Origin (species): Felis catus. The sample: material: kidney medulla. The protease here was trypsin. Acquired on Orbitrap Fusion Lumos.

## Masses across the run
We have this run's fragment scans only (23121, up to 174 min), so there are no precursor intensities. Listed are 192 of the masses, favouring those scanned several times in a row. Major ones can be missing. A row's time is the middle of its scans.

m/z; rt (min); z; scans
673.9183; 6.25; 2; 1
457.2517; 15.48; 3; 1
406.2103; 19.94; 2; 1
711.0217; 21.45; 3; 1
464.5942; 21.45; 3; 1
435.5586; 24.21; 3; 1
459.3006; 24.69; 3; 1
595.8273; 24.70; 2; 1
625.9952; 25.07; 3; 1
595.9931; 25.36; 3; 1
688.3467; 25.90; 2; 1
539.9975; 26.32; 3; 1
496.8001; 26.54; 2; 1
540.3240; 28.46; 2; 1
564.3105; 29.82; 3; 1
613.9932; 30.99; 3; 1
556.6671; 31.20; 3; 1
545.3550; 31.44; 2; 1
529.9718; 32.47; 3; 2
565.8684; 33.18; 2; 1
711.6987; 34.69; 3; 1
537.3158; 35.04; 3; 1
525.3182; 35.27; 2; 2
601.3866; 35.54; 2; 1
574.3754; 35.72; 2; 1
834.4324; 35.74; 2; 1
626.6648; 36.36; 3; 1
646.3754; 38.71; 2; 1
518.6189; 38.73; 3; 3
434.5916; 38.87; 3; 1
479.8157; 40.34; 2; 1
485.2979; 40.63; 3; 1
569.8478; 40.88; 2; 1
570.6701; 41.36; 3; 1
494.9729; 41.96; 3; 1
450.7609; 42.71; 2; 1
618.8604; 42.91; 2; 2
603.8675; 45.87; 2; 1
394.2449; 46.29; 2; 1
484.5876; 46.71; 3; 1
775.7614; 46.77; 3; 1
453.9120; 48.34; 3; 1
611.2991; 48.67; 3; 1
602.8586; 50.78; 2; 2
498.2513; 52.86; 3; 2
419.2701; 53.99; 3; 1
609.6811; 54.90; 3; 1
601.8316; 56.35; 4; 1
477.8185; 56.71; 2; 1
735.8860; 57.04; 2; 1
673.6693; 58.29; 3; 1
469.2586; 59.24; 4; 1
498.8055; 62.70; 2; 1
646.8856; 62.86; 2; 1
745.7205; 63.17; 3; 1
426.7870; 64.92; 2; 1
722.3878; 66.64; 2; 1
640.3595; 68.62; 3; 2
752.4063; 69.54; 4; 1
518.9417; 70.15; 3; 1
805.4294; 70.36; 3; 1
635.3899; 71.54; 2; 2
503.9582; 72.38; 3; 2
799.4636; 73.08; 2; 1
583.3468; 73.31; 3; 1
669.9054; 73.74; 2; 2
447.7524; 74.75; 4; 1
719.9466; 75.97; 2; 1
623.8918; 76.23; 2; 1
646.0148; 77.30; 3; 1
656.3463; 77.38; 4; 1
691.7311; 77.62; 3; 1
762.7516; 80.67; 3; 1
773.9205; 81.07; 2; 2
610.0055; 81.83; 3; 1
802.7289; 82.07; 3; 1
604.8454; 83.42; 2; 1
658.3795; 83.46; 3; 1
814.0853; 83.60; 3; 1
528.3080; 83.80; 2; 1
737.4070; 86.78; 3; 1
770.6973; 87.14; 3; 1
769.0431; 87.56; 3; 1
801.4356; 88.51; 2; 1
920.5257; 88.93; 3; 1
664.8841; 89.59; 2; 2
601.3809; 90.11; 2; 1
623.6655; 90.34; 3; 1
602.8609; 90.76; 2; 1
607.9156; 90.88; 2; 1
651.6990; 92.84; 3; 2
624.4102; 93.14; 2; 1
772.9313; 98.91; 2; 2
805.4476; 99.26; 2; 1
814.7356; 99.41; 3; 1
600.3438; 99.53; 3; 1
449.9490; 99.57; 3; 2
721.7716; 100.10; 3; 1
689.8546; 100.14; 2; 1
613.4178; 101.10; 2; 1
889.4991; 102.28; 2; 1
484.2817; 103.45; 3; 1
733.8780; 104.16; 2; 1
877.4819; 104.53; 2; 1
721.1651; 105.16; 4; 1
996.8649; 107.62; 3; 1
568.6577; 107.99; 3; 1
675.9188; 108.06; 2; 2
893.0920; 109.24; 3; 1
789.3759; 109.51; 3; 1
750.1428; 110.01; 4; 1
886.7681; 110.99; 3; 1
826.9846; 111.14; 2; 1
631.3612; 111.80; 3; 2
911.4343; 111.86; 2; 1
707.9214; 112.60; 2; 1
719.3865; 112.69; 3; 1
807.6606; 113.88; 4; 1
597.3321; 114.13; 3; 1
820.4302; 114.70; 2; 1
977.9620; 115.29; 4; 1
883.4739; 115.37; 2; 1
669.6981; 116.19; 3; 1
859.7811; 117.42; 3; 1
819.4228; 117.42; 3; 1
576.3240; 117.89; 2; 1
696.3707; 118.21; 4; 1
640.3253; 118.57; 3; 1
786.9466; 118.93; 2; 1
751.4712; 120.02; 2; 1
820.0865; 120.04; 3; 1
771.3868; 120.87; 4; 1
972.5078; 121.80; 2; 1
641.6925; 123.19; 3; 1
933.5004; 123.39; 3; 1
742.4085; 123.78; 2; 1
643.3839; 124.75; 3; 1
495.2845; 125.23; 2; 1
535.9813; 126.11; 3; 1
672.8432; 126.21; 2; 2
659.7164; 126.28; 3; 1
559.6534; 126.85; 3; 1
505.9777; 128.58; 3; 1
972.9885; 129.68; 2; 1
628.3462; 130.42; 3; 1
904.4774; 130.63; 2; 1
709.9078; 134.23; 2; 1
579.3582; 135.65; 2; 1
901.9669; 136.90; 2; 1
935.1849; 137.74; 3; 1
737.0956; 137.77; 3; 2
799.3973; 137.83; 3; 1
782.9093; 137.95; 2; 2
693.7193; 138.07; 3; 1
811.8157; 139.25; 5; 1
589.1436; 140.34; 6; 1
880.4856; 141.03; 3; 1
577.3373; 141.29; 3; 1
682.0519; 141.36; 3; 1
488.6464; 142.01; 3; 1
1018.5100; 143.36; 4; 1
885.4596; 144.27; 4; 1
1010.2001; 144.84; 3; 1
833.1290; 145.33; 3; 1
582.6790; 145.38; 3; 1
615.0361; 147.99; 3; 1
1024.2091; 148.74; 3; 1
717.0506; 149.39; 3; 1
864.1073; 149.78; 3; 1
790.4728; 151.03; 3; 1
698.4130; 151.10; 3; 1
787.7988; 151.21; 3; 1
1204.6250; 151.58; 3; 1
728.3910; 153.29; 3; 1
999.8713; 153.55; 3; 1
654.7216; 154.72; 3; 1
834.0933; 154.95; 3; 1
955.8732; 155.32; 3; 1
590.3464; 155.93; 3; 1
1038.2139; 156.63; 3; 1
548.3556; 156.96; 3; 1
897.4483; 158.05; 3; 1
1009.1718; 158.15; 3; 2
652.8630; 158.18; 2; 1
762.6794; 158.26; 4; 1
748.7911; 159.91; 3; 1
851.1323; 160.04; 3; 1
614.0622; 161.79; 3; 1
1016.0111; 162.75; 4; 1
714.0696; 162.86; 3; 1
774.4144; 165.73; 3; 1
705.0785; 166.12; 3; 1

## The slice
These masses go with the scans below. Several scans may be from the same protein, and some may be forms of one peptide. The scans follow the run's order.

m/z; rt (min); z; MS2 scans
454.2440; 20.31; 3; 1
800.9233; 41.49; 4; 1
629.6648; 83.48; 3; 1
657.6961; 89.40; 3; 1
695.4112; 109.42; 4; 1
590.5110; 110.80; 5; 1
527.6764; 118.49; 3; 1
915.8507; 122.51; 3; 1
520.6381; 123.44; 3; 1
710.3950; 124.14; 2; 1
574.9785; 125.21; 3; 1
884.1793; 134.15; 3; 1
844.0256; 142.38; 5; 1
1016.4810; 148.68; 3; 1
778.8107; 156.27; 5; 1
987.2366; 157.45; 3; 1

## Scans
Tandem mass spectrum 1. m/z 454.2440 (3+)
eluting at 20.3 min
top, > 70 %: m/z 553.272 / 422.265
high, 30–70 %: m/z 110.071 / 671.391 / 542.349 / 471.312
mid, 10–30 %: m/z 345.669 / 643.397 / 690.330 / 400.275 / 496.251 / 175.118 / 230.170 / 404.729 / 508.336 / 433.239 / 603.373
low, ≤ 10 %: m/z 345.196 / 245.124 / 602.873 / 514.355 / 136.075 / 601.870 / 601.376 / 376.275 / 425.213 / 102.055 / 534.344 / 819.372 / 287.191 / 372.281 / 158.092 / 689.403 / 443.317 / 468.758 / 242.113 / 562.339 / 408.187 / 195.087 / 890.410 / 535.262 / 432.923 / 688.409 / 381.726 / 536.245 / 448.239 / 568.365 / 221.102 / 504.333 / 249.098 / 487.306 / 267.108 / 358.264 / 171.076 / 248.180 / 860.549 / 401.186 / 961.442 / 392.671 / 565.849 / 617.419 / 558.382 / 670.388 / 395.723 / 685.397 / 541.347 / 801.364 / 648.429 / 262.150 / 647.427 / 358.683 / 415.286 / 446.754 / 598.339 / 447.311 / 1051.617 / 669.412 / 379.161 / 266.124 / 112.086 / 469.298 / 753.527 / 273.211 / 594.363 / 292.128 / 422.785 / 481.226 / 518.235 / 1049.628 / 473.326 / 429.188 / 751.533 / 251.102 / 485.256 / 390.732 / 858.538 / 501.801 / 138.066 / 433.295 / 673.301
Ranked matches:
- (+229.16)-GLAAEHGAYSR | 99%
From: Plasmalemma vesicle associated protein (PLVAP, A0ABI8A7S7)
Interpreted peaks: 102.055 [immonium E], 110.071 [immonium H], 112.086 [immonium R-NH3], 136.075 [immonium Y], 158.092 [y1-NH3], 175.118 [y1], 195.087 [int(HG)], 230.170 [whole tag], 245.124 [y2-NH3], 249.098 [int(EH-H2O)], 251.102 [int(YS)], 262.150 [y2], 266.124 [int(HGA)], 267.108 [int(EH)], 287.191 [b1], 292.128 [int(GAY)], 345.669 [y6(2+)], 372.281 [a2], 379.161 [int(GAYS)], 395.723 [b6-H2O(2+)], 400.275 [b2], 401.186 [y7-H2O(2+)], 404.729 [b6(2+)], 408.187 [y3-NH3], 425.213 [y3], 429.188 [int(HGAY)], 433.239 [b7(2+)], 443.317 [a3], 448.239 [precursor-H2O(3+)], 468.758 [b8(2+)], 471.312 [b3], 481.226 [y9(2+)], 496.251 [y4], 514.355 [a4], 535.262 [y5-H2O], 536.245 [y5-NH3], 542.349 [b4], 553.272 [y5], 643.397 [a5], 671.391 [b5], 673.301 [y6-NH3], 690.330 [y6], 801.364 [y7-H2O], 819.372 [y7], 890.410 [y8], 961.442 [y9]

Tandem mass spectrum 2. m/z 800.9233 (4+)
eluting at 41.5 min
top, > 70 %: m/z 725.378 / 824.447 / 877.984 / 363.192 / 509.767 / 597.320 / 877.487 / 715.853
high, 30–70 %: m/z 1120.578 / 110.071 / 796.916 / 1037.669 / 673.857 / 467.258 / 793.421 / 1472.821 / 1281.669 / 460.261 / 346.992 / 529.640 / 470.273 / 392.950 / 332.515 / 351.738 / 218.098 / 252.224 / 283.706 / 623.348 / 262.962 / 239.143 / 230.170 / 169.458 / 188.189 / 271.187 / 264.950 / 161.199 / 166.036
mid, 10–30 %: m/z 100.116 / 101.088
Ranked matches:
- (+229.16)-TEHQVHGVENSPC(+57.02)IAMGSPLK(+229.16)PTPR | 90%
From: Cordon-bleu ubiquitin-like domain-containing protein (COBLL1, A0ABI7ZJ39)
Interpreted peaks: 110.071 [immonium H], 230.170 [whole tag], 363.192 [b4(2+)], 460.261 [b2], 470.273 [y4], 509.767 [b7(2+)], 597.320 [b3], 715.853 [b11-NH3(2+)], 725.378 [b4], 824.447 [b5], 877.487 [y14(2+)], 877.984 [y14(2+)+i], 1037.669 [y7]

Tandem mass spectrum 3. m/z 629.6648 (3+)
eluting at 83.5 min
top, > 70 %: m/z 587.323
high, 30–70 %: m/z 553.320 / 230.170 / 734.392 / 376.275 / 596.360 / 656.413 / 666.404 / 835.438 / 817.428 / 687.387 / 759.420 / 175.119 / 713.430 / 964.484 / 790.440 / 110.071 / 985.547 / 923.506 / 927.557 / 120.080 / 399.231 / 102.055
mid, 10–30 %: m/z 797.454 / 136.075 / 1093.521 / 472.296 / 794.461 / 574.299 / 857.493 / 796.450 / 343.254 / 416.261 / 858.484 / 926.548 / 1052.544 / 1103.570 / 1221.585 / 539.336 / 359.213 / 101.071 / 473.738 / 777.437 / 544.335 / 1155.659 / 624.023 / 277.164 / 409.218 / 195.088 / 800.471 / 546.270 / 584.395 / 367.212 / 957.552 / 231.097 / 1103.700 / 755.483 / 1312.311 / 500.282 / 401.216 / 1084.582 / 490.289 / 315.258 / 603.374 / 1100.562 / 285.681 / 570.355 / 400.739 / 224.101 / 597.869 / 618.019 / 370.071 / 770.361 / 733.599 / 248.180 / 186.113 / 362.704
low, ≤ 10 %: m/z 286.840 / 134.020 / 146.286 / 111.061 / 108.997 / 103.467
Ranked matches:
- (+229.16)-ELDFTEEQIHQIR | 99%
From: Ankyrin 2 (ANK2, A0ABI7YAW4)
Interpreted peaks: 101.071 [immonium Q], 102.055 [immonium E], 110.071 [immonium H], 120.080 [immonium F], 175.119 [y1], 230.170 [whole tag], 277.164 [y4(2+)], 359.213 [b1], 399.231 [y3-NH3], 416.261 [y3], 472.296 [b2], 553.320 [y4], 587.323 [b3], 666.404 [y5], 734.392 [b4], 777.437 [y6-NH3], 794.461 [y6], 817.428 [b5-H2O], 835.438 [b5], 923.506 [y7], 964.484 [b6], 1052.544 [y8], 1093.521 [b7], 1221.585 [b8]

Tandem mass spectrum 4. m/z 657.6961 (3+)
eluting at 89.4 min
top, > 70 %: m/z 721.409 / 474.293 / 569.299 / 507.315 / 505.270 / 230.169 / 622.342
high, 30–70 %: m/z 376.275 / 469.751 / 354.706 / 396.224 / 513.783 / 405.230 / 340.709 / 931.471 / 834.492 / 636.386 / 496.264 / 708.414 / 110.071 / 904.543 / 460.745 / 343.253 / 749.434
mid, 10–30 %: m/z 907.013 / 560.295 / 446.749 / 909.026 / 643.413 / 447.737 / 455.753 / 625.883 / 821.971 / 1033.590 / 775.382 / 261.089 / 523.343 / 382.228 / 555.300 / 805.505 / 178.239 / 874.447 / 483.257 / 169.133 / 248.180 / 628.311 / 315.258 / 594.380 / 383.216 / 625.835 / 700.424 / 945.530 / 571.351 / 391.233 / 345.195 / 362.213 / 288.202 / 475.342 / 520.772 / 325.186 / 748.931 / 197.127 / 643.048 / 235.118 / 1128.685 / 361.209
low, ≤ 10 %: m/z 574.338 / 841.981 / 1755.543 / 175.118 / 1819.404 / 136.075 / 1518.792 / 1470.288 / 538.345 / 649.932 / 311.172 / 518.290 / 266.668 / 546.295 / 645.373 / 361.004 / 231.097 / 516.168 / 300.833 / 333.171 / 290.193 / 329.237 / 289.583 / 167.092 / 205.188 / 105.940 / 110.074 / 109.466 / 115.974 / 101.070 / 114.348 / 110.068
Ranked matches:
- (+229.16)-IMPHTEAQIVDMK(+229.16) | 99%
From: Medium-chain acyl-CoA ligase ACSF2, mitochondrial (ACSF2, A0ABI8ADC0)
Interpreted peaks: 101.070 [immonium Q], 110.071 [immonium H], 230.169 [whole tag], 231.097 [int(TE)], 235.118 [int(PH)], 315.258 [a1], 343.253 [b1], 354.706 [b4(2+)], 361.209 [y4(2+)], 376.275 [y1], 396.224 [b5-H2O(2+)], 405.230 [b5(2+)], 460.745 [b6-H2O(2+)], 469.751 [b6(2+)], 474.293 [b2], 496.264 [b7-H2O(2+)], 505.270 [b7(2+)], 507.315 [y2], 560.295 [b8-H2O(2+)], 569.299 [b8(2+)], 571.351 [b3], 622.342 [y3], 625.835 [b9(2+)], 721.409 [y4], 834.492 [y5], 945.530 [y6-NH3], 1033.590 [y7]

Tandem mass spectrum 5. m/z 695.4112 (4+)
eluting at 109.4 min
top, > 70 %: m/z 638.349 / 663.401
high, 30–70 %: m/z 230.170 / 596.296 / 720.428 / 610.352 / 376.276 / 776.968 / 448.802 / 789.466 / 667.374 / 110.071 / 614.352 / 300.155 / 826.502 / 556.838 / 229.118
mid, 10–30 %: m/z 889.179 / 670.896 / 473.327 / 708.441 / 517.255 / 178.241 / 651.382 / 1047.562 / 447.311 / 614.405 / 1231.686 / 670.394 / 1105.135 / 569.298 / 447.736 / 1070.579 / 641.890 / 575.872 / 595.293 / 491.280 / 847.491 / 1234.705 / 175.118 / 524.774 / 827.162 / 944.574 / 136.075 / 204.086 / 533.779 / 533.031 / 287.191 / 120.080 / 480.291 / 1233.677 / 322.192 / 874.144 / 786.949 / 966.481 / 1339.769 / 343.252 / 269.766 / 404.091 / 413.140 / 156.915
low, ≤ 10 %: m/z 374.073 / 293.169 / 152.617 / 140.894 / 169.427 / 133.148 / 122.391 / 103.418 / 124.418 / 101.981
Ranked matches:
- IDALNENK(+229.16)VLVLDTDYK(+229.16)K(+229.16) | 99%
From: Beta-lactoglobulin (LGB, P02754, Bos taurus), a common contaminant
Interpreted peaks: 136.075 [immonium Y], 229.118 [b2], 230.170 [whole tag], 300.155 [b3], 376.276 [y1], 448.802 [y3(2+)], 556.838 [y5(2+)], 614.352 [y6(2+)], 670.394 [b10(2+)], 670.896 [y7(2+)], 708.441 [y12(3+)], 720.428 [y8(2+)], 776.968 [y9(2+)], 789.466 [y14(3+)], 826.502 [y10(2+)], 827.162 [y15(3+)], 889.179 [y17(3+)], 1339.769 [b10]

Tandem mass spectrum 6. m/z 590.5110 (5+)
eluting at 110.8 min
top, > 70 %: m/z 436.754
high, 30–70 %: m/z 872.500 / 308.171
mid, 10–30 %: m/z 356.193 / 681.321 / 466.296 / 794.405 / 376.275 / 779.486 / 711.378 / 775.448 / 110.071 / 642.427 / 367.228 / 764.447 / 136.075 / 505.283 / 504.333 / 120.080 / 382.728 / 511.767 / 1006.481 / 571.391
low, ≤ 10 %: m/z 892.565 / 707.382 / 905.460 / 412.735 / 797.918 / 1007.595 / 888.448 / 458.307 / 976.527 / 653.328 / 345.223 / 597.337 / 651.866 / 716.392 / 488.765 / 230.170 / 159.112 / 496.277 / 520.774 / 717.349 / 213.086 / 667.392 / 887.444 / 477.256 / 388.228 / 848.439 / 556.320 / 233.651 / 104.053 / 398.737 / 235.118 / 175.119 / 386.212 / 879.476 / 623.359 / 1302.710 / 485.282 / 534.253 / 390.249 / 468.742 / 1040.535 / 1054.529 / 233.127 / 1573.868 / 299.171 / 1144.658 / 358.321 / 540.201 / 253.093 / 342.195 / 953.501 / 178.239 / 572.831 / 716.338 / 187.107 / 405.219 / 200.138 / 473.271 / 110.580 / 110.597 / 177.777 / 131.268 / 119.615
Ranked matches:
- (+229.16)-HVMNLESVNTYEGTHDIHALILGR | 99%
From: Glutaryl-CoA dehydrogenase, mitochondrial (GCDH, A0ABI8ART4)
Interpreted peaks: 104.053 [immonium M], 110.071 [immonium H], 136.075 [immonium Y], 175.119 [y1], 230.170 [whole tag], 233.651 [b2(2+)], 299.171 [b3(2+)], 345.223 [y3], 356.193 [b4(2+)], 367.228 [b1], 390.249 [y7(2+)], 412.735 [b5(2+)], 458.307 [y4], 466.296 [b2], 468.742 [b6-NH3(2+)], 477.256 [b6(2+)], 511.767 [b7-H2O(2+)], 520.774 [b7(2+)], 571.391 [y5], 572.831 [y10(2+)], 597.337 [b3], 623.359 [y11(2+)], 642.427 [y6], 651.866 [y12(2+)], 707.382 [y13-H2O(2+)], 711.378 [b4], 716.392 [y13(2+)], 779.486 [y7], 797.918 [y14(2+)], 848.439 [y15(2+)], 892.565 [y8], 905.460 [y16(2+)], 953.501 [b6], 1007.595 [y9], 1040.535 [b7], 1054.529 [y19-NH3(2+)], 1144.658 [y10]

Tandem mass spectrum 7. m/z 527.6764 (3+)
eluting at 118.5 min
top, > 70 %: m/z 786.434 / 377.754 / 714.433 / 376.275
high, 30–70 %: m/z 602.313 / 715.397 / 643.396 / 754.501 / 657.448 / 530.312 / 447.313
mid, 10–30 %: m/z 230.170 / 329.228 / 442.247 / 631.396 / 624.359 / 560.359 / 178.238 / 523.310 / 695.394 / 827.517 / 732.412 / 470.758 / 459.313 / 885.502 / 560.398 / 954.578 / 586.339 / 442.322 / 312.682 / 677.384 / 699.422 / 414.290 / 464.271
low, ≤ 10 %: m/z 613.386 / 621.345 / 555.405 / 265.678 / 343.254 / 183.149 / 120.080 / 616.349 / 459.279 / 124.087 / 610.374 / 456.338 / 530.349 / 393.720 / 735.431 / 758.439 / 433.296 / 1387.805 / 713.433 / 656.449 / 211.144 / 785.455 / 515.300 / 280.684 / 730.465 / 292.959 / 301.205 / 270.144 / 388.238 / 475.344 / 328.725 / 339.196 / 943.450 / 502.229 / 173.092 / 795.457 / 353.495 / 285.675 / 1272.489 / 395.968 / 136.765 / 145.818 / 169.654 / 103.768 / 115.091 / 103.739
Ranked matches:
- (+229.16)-SAAAIALPPIAK(+229.16) | 99%
From: LPS responsive beige-like anchor protein (LRBA, A0ABI7YHW0)
Interpreted peaks: 230.170 [whole tag], 329.228 [y4(2+)], 376.275 [y1], 377.754 [y5(2+)], 388.238 [b2], 447.313 [y2], 459.279 [b3], 530.312 [b4], 560.398 [y3], 643.396 [b5], 657.448 [y4], 714.433 [b6], 754.501 [y5], 827.517 [b7]

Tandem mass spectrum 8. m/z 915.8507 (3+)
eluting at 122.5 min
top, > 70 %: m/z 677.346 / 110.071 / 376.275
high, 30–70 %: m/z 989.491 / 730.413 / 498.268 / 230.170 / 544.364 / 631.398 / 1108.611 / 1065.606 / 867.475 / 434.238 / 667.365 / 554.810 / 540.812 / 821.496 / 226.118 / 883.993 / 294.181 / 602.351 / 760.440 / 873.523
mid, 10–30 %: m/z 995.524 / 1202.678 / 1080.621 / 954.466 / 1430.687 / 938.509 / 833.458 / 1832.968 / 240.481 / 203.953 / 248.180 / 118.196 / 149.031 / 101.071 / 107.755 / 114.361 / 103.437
Ranked matches:
- (+229.16)-C(+57.02)LVQHAGLPQPLTVELESPAK(+229.16) | 99%
From: IgG receptor FcRn large subunit p51 (FCGRT, A0ABI7ZP68)
Interpreted peaks: 101.071 [immonium Q], 110.071 [immonium H], 226.118 [int(PQ)], 230.170 [whole tag], 376.275 [y1], 434.238 [b5(2+)], 498.268 [b7(2+)], 544.364 [y3], 554.810 [b8(2+)], 602.351 [b3], 631.398 [y4], 667.365 [b10(2+)], 730.413 [b4], 760.440 [y5], 867.475 [b5], 873.523 [y6], 938.509 [b6], 995.524 [b7], 1080.621 [a8], 1108.611 [b8], 1202.678 [y9]

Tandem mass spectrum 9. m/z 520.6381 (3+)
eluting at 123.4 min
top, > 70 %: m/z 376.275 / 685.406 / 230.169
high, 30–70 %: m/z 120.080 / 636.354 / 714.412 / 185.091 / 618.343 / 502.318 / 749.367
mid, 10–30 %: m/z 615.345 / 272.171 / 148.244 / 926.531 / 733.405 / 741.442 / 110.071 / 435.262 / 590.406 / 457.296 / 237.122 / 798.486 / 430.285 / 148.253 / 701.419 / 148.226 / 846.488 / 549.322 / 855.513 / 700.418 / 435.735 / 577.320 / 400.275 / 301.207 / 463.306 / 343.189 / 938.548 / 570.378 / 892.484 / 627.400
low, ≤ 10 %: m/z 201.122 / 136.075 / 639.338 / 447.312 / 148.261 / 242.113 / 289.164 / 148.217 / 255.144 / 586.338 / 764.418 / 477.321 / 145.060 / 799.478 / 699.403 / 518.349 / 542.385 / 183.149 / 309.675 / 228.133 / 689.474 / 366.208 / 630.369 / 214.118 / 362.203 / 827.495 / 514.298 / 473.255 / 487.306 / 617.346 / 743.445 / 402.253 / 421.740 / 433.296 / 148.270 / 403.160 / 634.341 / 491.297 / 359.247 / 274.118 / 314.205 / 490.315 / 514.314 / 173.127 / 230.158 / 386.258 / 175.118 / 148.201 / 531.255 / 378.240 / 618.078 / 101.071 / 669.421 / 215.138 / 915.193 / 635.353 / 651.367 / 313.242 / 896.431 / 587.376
Ranked matches:
- (+229.16)-ATFSPIVTLEPR | 99%
From: Ankyrin 2 (ANK2, A0ABI7YAW4)
Interpreted peaks: 120.080 [immonium F], 175.118 [y1], 230.169 [whole tag], 255.144 [y2-NH3], 272.171 [y2], 301.207 [b1], 314.205 [int(IVT)], 402.253 [b2], 514.298 [y4], 549.322 [b3], 615.345 [y5], 618.343 [b4-H2O], 636.354 [b4], 714.412 [y6], 733.405 [b5], 827.495 [y7], 846.488 [b6]

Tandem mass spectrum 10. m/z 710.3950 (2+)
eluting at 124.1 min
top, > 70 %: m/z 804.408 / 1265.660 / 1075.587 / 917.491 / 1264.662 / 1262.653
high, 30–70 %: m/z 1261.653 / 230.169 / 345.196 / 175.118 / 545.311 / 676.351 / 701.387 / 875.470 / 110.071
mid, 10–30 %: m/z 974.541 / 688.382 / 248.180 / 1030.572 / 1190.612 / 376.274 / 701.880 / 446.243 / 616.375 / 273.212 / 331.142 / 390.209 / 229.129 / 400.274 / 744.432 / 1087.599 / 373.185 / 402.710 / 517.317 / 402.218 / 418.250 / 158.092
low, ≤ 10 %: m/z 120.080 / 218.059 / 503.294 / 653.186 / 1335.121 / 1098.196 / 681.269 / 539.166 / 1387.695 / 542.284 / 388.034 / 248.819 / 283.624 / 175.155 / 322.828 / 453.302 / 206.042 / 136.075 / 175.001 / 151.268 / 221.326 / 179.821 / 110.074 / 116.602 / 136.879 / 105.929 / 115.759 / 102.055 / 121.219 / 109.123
Ranked matches:
- (+229.16)-DTVMQLLGSAR | 99%
From: Plasmalemma vesicle associated protein (PLVAP, A0ABI8A7S7)
Interpreted peaks: 158.092 [y1-NH3], 175.118 [y1], 229.129 [y2-NH3], 230.169 [whole tag], 345.196 [b1], 373.185 [y4-NH3], 390.209 [y4], 418.250 [a2], 446.243 [b2], 503.294 [y5], 517.317 [a3], 545.311 [b3], 616.375 [y6], 676.351 [b4], 701.387 [precursor-H2O(2+)], 701.880 [precursor-NH3(2+)], 744.432 [y7], 804.408 [b5], 875.470 [y8], 917.491 [b6], 974.541 [y9], 1030.572 [b7], 1075.587 [y10], 1087.599 [b8]

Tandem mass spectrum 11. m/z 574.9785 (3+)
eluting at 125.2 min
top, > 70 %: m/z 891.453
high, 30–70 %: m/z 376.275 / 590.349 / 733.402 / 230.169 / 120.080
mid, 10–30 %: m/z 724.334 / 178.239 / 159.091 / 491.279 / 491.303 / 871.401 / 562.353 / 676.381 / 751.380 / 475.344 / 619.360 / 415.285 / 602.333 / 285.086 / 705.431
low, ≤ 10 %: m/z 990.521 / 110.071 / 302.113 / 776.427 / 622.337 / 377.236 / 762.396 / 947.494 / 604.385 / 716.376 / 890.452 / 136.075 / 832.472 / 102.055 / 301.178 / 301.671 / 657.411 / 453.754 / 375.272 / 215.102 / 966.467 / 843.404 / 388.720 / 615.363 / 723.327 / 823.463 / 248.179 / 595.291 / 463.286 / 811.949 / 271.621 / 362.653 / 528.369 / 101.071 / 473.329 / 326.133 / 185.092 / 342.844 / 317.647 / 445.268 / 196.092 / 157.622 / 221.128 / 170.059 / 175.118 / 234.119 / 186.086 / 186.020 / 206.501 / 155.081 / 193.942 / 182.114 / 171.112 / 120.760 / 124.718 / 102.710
Ranked matches:
- (+229.16)-FNVWDVGGQDK(+229.16) | 99%
From: ADP-ribosylation factor 6 (ARF6, A0ABI7WJL8)
Interpreted peaks: 101.071 [immonium Q], 120.080 [immonium F], 159.091 [immonium W], 186.086 [int(GQ)], 215.102 [int(DV)], 230.169 [whole tag], 301.178 [y3-H2O(2+)], 301.671 [y3-NH3(2+)], 302.113 [int(WD)], 376.275 [y1], 377.236 [b1], 463.286 [a2], 491.279 [b2], 491.303 [y2], 562.353 [a3], 590.349 [b3], 602.333 [y3-NH3], 619.360 [y3], 676.381 [y4], 716.376 [y5-NH3], 733.402 [y5], 776.427 [b4], 832.472 [y6], 891.453 [b5], 947.494 [y7], 990.521 [b6]

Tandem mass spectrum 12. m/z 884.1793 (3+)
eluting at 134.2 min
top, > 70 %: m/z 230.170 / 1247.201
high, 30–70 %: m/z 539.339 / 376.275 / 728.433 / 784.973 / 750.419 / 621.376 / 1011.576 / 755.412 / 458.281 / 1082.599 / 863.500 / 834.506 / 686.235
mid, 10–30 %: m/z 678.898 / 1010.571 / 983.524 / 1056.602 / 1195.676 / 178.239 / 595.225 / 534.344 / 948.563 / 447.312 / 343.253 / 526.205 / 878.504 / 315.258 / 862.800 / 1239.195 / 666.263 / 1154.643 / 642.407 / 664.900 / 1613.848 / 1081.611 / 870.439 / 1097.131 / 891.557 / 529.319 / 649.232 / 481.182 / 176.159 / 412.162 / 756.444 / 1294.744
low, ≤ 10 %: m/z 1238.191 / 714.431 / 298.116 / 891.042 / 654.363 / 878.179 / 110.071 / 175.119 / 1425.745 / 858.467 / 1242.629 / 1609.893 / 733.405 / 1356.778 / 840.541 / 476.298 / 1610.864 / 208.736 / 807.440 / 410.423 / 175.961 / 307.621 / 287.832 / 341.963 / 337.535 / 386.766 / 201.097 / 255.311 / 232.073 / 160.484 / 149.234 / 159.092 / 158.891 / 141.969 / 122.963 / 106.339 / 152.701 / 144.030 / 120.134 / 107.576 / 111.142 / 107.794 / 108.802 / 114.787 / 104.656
Ranked matches:
- (+229.16)-IDALNENK(+229.16)VLVLDTDYK(+229.16) | 99%
From: Beta-lactoglobulin (LGB, P02754, Bos taurus), a common contaminant
Interpreted peaks: 230.170 [whole tag], 315.258 [a1], 343.253 [b1], 376.275 [y1], 458.281 [b2], 529.319 [b3], 539.339 [y2], 642.407 [b4], 654.363 [y3], 678.898 [b8(2+)], 728.433 [b9(2+)], 755.412 [y4], 756.444 [b5], 784.973 [b10(2+)], 834.506 [b11(2+)], 870.439 [y5], 878.179 [precursor-H2O(3+)], 878.504 [precursor-NH3(3+)], 891.042 [b12(2+)], 948.563 [b13(2+)], 983.524 [y6], 1056.602 [b15(2+)], 1082.599 [y7], 1097.131 [y15(2+)], 1154.643 [y16(2+)], 1195.676 [y8], 1294.744 [y9], 1356.778 [b8]

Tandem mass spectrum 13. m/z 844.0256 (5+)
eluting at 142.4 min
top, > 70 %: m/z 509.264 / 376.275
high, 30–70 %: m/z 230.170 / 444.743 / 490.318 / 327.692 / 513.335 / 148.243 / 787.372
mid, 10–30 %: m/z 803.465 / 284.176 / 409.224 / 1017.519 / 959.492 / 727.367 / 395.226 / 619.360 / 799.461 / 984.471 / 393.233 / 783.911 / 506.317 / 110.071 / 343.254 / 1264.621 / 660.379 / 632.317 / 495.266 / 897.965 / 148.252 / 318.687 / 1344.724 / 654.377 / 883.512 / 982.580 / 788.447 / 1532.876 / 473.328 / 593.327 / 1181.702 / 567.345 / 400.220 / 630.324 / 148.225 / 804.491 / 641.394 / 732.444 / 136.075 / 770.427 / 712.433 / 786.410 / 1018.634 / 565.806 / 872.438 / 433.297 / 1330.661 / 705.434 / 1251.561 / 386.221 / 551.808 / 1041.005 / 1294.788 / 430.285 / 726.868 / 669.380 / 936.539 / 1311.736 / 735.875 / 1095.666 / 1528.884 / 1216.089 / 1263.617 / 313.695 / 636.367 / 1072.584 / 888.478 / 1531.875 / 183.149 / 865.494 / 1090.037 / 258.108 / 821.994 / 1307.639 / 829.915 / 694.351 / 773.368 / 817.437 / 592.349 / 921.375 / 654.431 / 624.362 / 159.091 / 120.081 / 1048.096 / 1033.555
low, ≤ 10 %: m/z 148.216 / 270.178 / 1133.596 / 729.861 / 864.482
Ranked matches:
- (+229.16)-ISHSYAEIEQTIALDHSEGFSVLQEELC(+57.02)SAQHK(+229.16) with an M+1 precursor | 95%
From: Ankyrin 2 (ANK2, A0ABI7YAW4)
Interpreted peaks: 110.071 [immonium H], 120.081 [immonium F], 136.075 [immonium Y], 230.170 [whole tag], 258.108 [int(EQ)], 284.176 [b3(2+)], 318.687 [b4-H2O(2+)], 327.692 [b4(2+)], 343.254 [b1], 376.275 [y1], 400.220 [b5-H2O(2+)], 409.224 [b5(2+)], 430.285 [b2], 444.743 [b6(2+)], 509.264 [b7(2+)], 513.335 [y2], 565.806 [b8(2+)], 567.345 [b3], 624.362 [y3-NH3], 630.324 [b9(2+)], 636.367 [b4-H2O], 641.394 [y3], 654.377 [b4], 694.351 [b10(2+)], 712.433 [y4], 729.861 [y10(2+)], 735.875 [b11-H2O(2+)], 786.410 [y11(2+)], 799.461 [y5], 817.437 [b5], 888.478 [b6], 959.492 [y6], 1017.519 [b7], 1072.584 [y7], 1263.617 [y20-NH3(2+)], 1264.621 [b21-NH3(2+)], 1307.639 [y21(2+)], 1330.661 [y9]

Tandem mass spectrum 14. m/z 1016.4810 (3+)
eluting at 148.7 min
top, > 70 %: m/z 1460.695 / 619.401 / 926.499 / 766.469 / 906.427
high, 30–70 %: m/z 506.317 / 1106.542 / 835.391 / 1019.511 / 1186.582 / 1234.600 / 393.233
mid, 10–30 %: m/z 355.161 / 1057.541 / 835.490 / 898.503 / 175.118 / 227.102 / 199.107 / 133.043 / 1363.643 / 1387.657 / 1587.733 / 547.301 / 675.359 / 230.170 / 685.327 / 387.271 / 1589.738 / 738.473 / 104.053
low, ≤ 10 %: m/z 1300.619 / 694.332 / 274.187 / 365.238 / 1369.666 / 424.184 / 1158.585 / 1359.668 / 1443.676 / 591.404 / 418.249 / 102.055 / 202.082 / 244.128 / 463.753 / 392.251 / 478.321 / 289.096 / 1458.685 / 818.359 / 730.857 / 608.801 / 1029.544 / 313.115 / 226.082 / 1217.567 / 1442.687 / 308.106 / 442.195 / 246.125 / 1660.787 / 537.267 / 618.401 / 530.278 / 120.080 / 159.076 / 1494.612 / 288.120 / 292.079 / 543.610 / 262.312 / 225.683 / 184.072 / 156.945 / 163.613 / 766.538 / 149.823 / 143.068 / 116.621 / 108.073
Ranked matches:
- (+229.16)-YLLFC(+57.02)MENSAEPEQSLAC(+57.02)QC(+57.02)LVR | 99%
From: Beta-lactoglobulin (LGB, P02754, Bos taurus), a common contaminant
Interpreted peaks: 102.055 [immonium E], 104.053 [immonium M], 120.080 [immonium F], 133.043 [immonium C(cam)], 159.076 [int(SA)], 175.118 [y1], 184.072 [int(NS-H2O)], 199.107 [int(EP-CO)], 202.082 [int(NS)], 227.102 [int(EP)], 230.170 [whole tag], 274.187 [y2], 288.120 [int(SAE)], 289.096 [int(C(+57.02)Q)], 292.079 [int(C(+57.02)M)], 308.106 [int(FC(+57.02))], 355.161 [int(PEQ)], 365.238 [a1], 387.271 [y3], 393.233 [b1], 442.195 [int(PEQS)], 478.321 [a2], 506.317 [b2], 530.278 [y4-NH3], 547.301 [y4], 591.404 [a3], 608.801 [y10-H2O(2+)], 619.401 [b3], 675.359 [y5], 730.857 [y12(2+)], 738.473 [a4], 766.469 [b4], 818.359 [y6-NH3], 835.391 [y6], 898.503 [a5], 906.427 [y7], 926.499 [b5], 1019.511 [y8], 1029.544 [a6], 1057.541 [b6], 1106.542 [y9], 1158.585 [a7], 1186.582 [b7], 1217.567 [y10-NH3], 1234.600 [y10], 1300.619 [b8], 1359.668 [a9], 1363.643 [y11], 1387.657 [b9], 1442.687 [y12-H2O], 1443.676 [y12-NH3], 1458.685 [b10], 1460.695 [y12], 1587.733 [b11], 1589.738 [y13], 1660.787 [y14]

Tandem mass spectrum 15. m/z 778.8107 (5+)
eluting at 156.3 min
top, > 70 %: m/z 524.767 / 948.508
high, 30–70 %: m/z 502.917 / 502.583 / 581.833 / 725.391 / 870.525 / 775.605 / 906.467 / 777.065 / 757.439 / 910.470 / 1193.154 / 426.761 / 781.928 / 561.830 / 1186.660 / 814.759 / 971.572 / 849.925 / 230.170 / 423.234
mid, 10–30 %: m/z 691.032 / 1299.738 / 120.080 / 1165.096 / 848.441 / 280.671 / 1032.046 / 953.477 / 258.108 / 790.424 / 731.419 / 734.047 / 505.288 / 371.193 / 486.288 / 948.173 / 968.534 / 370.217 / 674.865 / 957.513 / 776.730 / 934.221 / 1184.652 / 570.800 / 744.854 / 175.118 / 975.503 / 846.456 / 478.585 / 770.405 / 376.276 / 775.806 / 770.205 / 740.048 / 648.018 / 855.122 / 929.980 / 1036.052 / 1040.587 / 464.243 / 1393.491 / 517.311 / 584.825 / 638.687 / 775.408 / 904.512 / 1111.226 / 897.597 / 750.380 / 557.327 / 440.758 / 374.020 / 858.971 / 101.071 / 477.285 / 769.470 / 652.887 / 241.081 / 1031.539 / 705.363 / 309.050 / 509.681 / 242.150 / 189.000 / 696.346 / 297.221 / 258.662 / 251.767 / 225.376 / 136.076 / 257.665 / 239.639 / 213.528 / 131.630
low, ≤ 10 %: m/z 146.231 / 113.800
Ranked matches:
- (+229.16)-SSRPEFDWRDPLLLEEQLTADEILIRDTFR | 99%
From: Glutaryl-CoA dehydrogenase, mitochondrial (GCDH, A0ABI8ART4)
Interpreted peaks: 101.071 [immonium Q], 120.080 [immonium F], 175.118 [y1], 230.170 [whole tag], 280.671 [b3(2+)], 371.193 [int(EQL)], 423.234 [y3], 464.243 [b9(3+)], 502.583 [b10(3+)], 502.917 [b10(3+)+i], 517.311 [y8(2+)], 524.767 [b7(2+)], 581.833 [y9(2+)], 648.018 [b14(3+)], 674.865 [y11(2+)], 691.032 [b15(3+)], 725.391 [y12(2+)], 734.047 [b16(3+)], 744.854 [b10-NH3(2+)], 775.408 [precursor-NH3(5+)], 775.605 [precursor-NH3(5+)+i], 775.806 [precursor-NH3(5+)+2i], 776.730 [b17(3+)], 777.065 [b17(3+)+i], 781.928 [y13(2+)], 790.424 [y6-NH3], 849.925 [b12-NH3(2+)], 906.467 [b13-NH3(2+)], 910.470 [y15(2+)], 948.173 [y23(3+)], 1031.539 [y17(2+)], 1032.046 [y17(2+)+i], 1036.052 [b15(2+)], 1184.652 [y20-NH3(2+)], 1193.154 [y20(2+)]

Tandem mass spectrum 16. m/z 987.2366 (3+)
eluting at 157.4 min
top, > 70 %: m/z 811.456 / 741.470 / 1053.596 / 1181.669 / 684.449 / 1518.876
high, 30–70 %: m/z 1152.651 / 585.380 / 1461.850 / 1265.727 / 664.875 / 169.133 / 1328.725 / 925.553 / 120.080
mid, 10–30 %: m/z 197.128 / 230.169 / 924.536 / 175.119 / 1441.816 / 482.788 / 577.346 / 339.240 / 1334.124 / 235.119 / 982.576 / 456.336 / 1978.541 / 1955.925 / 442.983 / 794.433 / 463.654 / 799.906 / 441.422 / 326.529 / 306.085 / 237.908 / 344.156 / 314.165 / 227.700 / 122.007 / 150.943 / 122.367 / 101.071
Ranked matches:
- (+229.16)-LIEVGPSGAQFLGPVIVEIPHFAALR | 99%
From: Ankyrin 2 (ANK2, A0ABI7YAW4)
Interpreted peaks: 101.071 [immonium Q], 120.080 [immonium F], 169.133 [int(PV-CO)], 175.119 [y1], 197.128 [int(PV)], 230.169 [whole tag], 235.119 [int(PH)], 344.156 [int(SGAQ)], 456.336 [b2], 577.346 [y5], 585.380 [b3], 684.449 [b4], 741.470 [b5], 794.433 [y7-NH3], 811.456 [y7], 924.536 [y8], 925.553 [b7], 982.576 [b8], 1152.651 [y10], 1181.669 [b10], 1265.727 [y11], 1328.725 [b11], 1441.816 [b12], 1461.850 [y13], 1518.876 [y14]

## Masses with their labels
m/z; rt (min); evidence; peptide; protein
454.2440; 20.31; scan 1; (+229.16)-GLAAEHGAYSR; PLVAP
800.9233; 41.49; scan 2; (+229.16)-TEHQVHGVENSPC(+57.02)IAMGSPLK(+229.16)PTPR; COBLL1
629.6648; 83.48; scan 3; (+229.16)-ELDFTEEQIHQIR; ANK2
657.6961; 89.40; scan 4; (+229.16)-IMPHTEAQIVDMK(+229.16); ACSF2
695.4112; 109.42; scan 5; IDALNENK(+229.16)VLVLDTDYK(+229.16)K(+229.16); LGB of Bos taurus, a contaminant
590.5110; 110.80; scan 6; (+229.16)-HVMNLESVNTYEGTHDIHALILGR; GCDH
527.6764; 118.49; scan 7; (+229.16)-SAAAIALPPIAK(+229.16); LRBA
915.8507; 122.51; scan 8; (+229.16)-C(+57.02)LVQHAGLPQPLTVELESPAK(+229.16); FCGRT
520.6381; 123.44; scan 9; (+229.16)-ATFSPIVTLEPR; ANK2
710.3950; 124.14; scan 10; (+229.16)-DTVMQLLGSAR; PLVAP
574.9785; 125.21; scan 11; (+229.16)-FNVWDVGGQDK(+229.16); ARF6
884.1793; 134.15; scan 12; (+229.16)-IDALNENK(+229.16)VLVLDTDYK(+229.16); LGB of Bos taurus, a contaminant
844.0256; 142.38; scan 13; (+229.16)-ISHSYAEIEQTIALDHSEGFSVLQEELC(+57.02)SAQHK(+229.16) with an M+1 precursor; ANK2
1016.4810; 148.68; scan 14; (+229.16)-YLLFC(+57.02)MENSAEPEQSLAC(+57.02)QC(+57.02)LVR; LGB of Bos taurus, a contaminant
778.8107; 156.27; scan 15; (+229.16)-SSRPEFDWRDPLLLEEQLTADEILIRDTFR; GCDH
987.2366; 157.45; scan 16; (+229.16)-LIEVGPSGAQFLGPVIVEIPHFAALR; ANK2

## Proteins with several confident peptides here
- Scans 1 and 10: 2 peptides of Plasmalemma vesicle associated protein (PLVAP, A0ABI8A7S7). These scans cover residues 2-12 and 95-105 of its 481 residues.
- Scans 3, 9, 13 and 16: 4 peptides of Ankyrin 2 (ANK2, A0ABI7YAW4). These scans cover residues 1044-1069, 1195-1206, 3569-3581 and 3639-3671 of its 4114 residues.
- Scans 5, 12 and 14: 3 peptides of Beta-lactoglobulin (LGB, P02754, Bos taurus), a common contaminant. These scans cover residues 100-140 of its 178 residues.
- Scans 6 and 15: 2 peptides of Glutaryl-CoA dehydrogenase, mitochondrial (GCDH, A0ABI8ART4). These scans cover residues 43-72 and 403-426 of its 438 residues.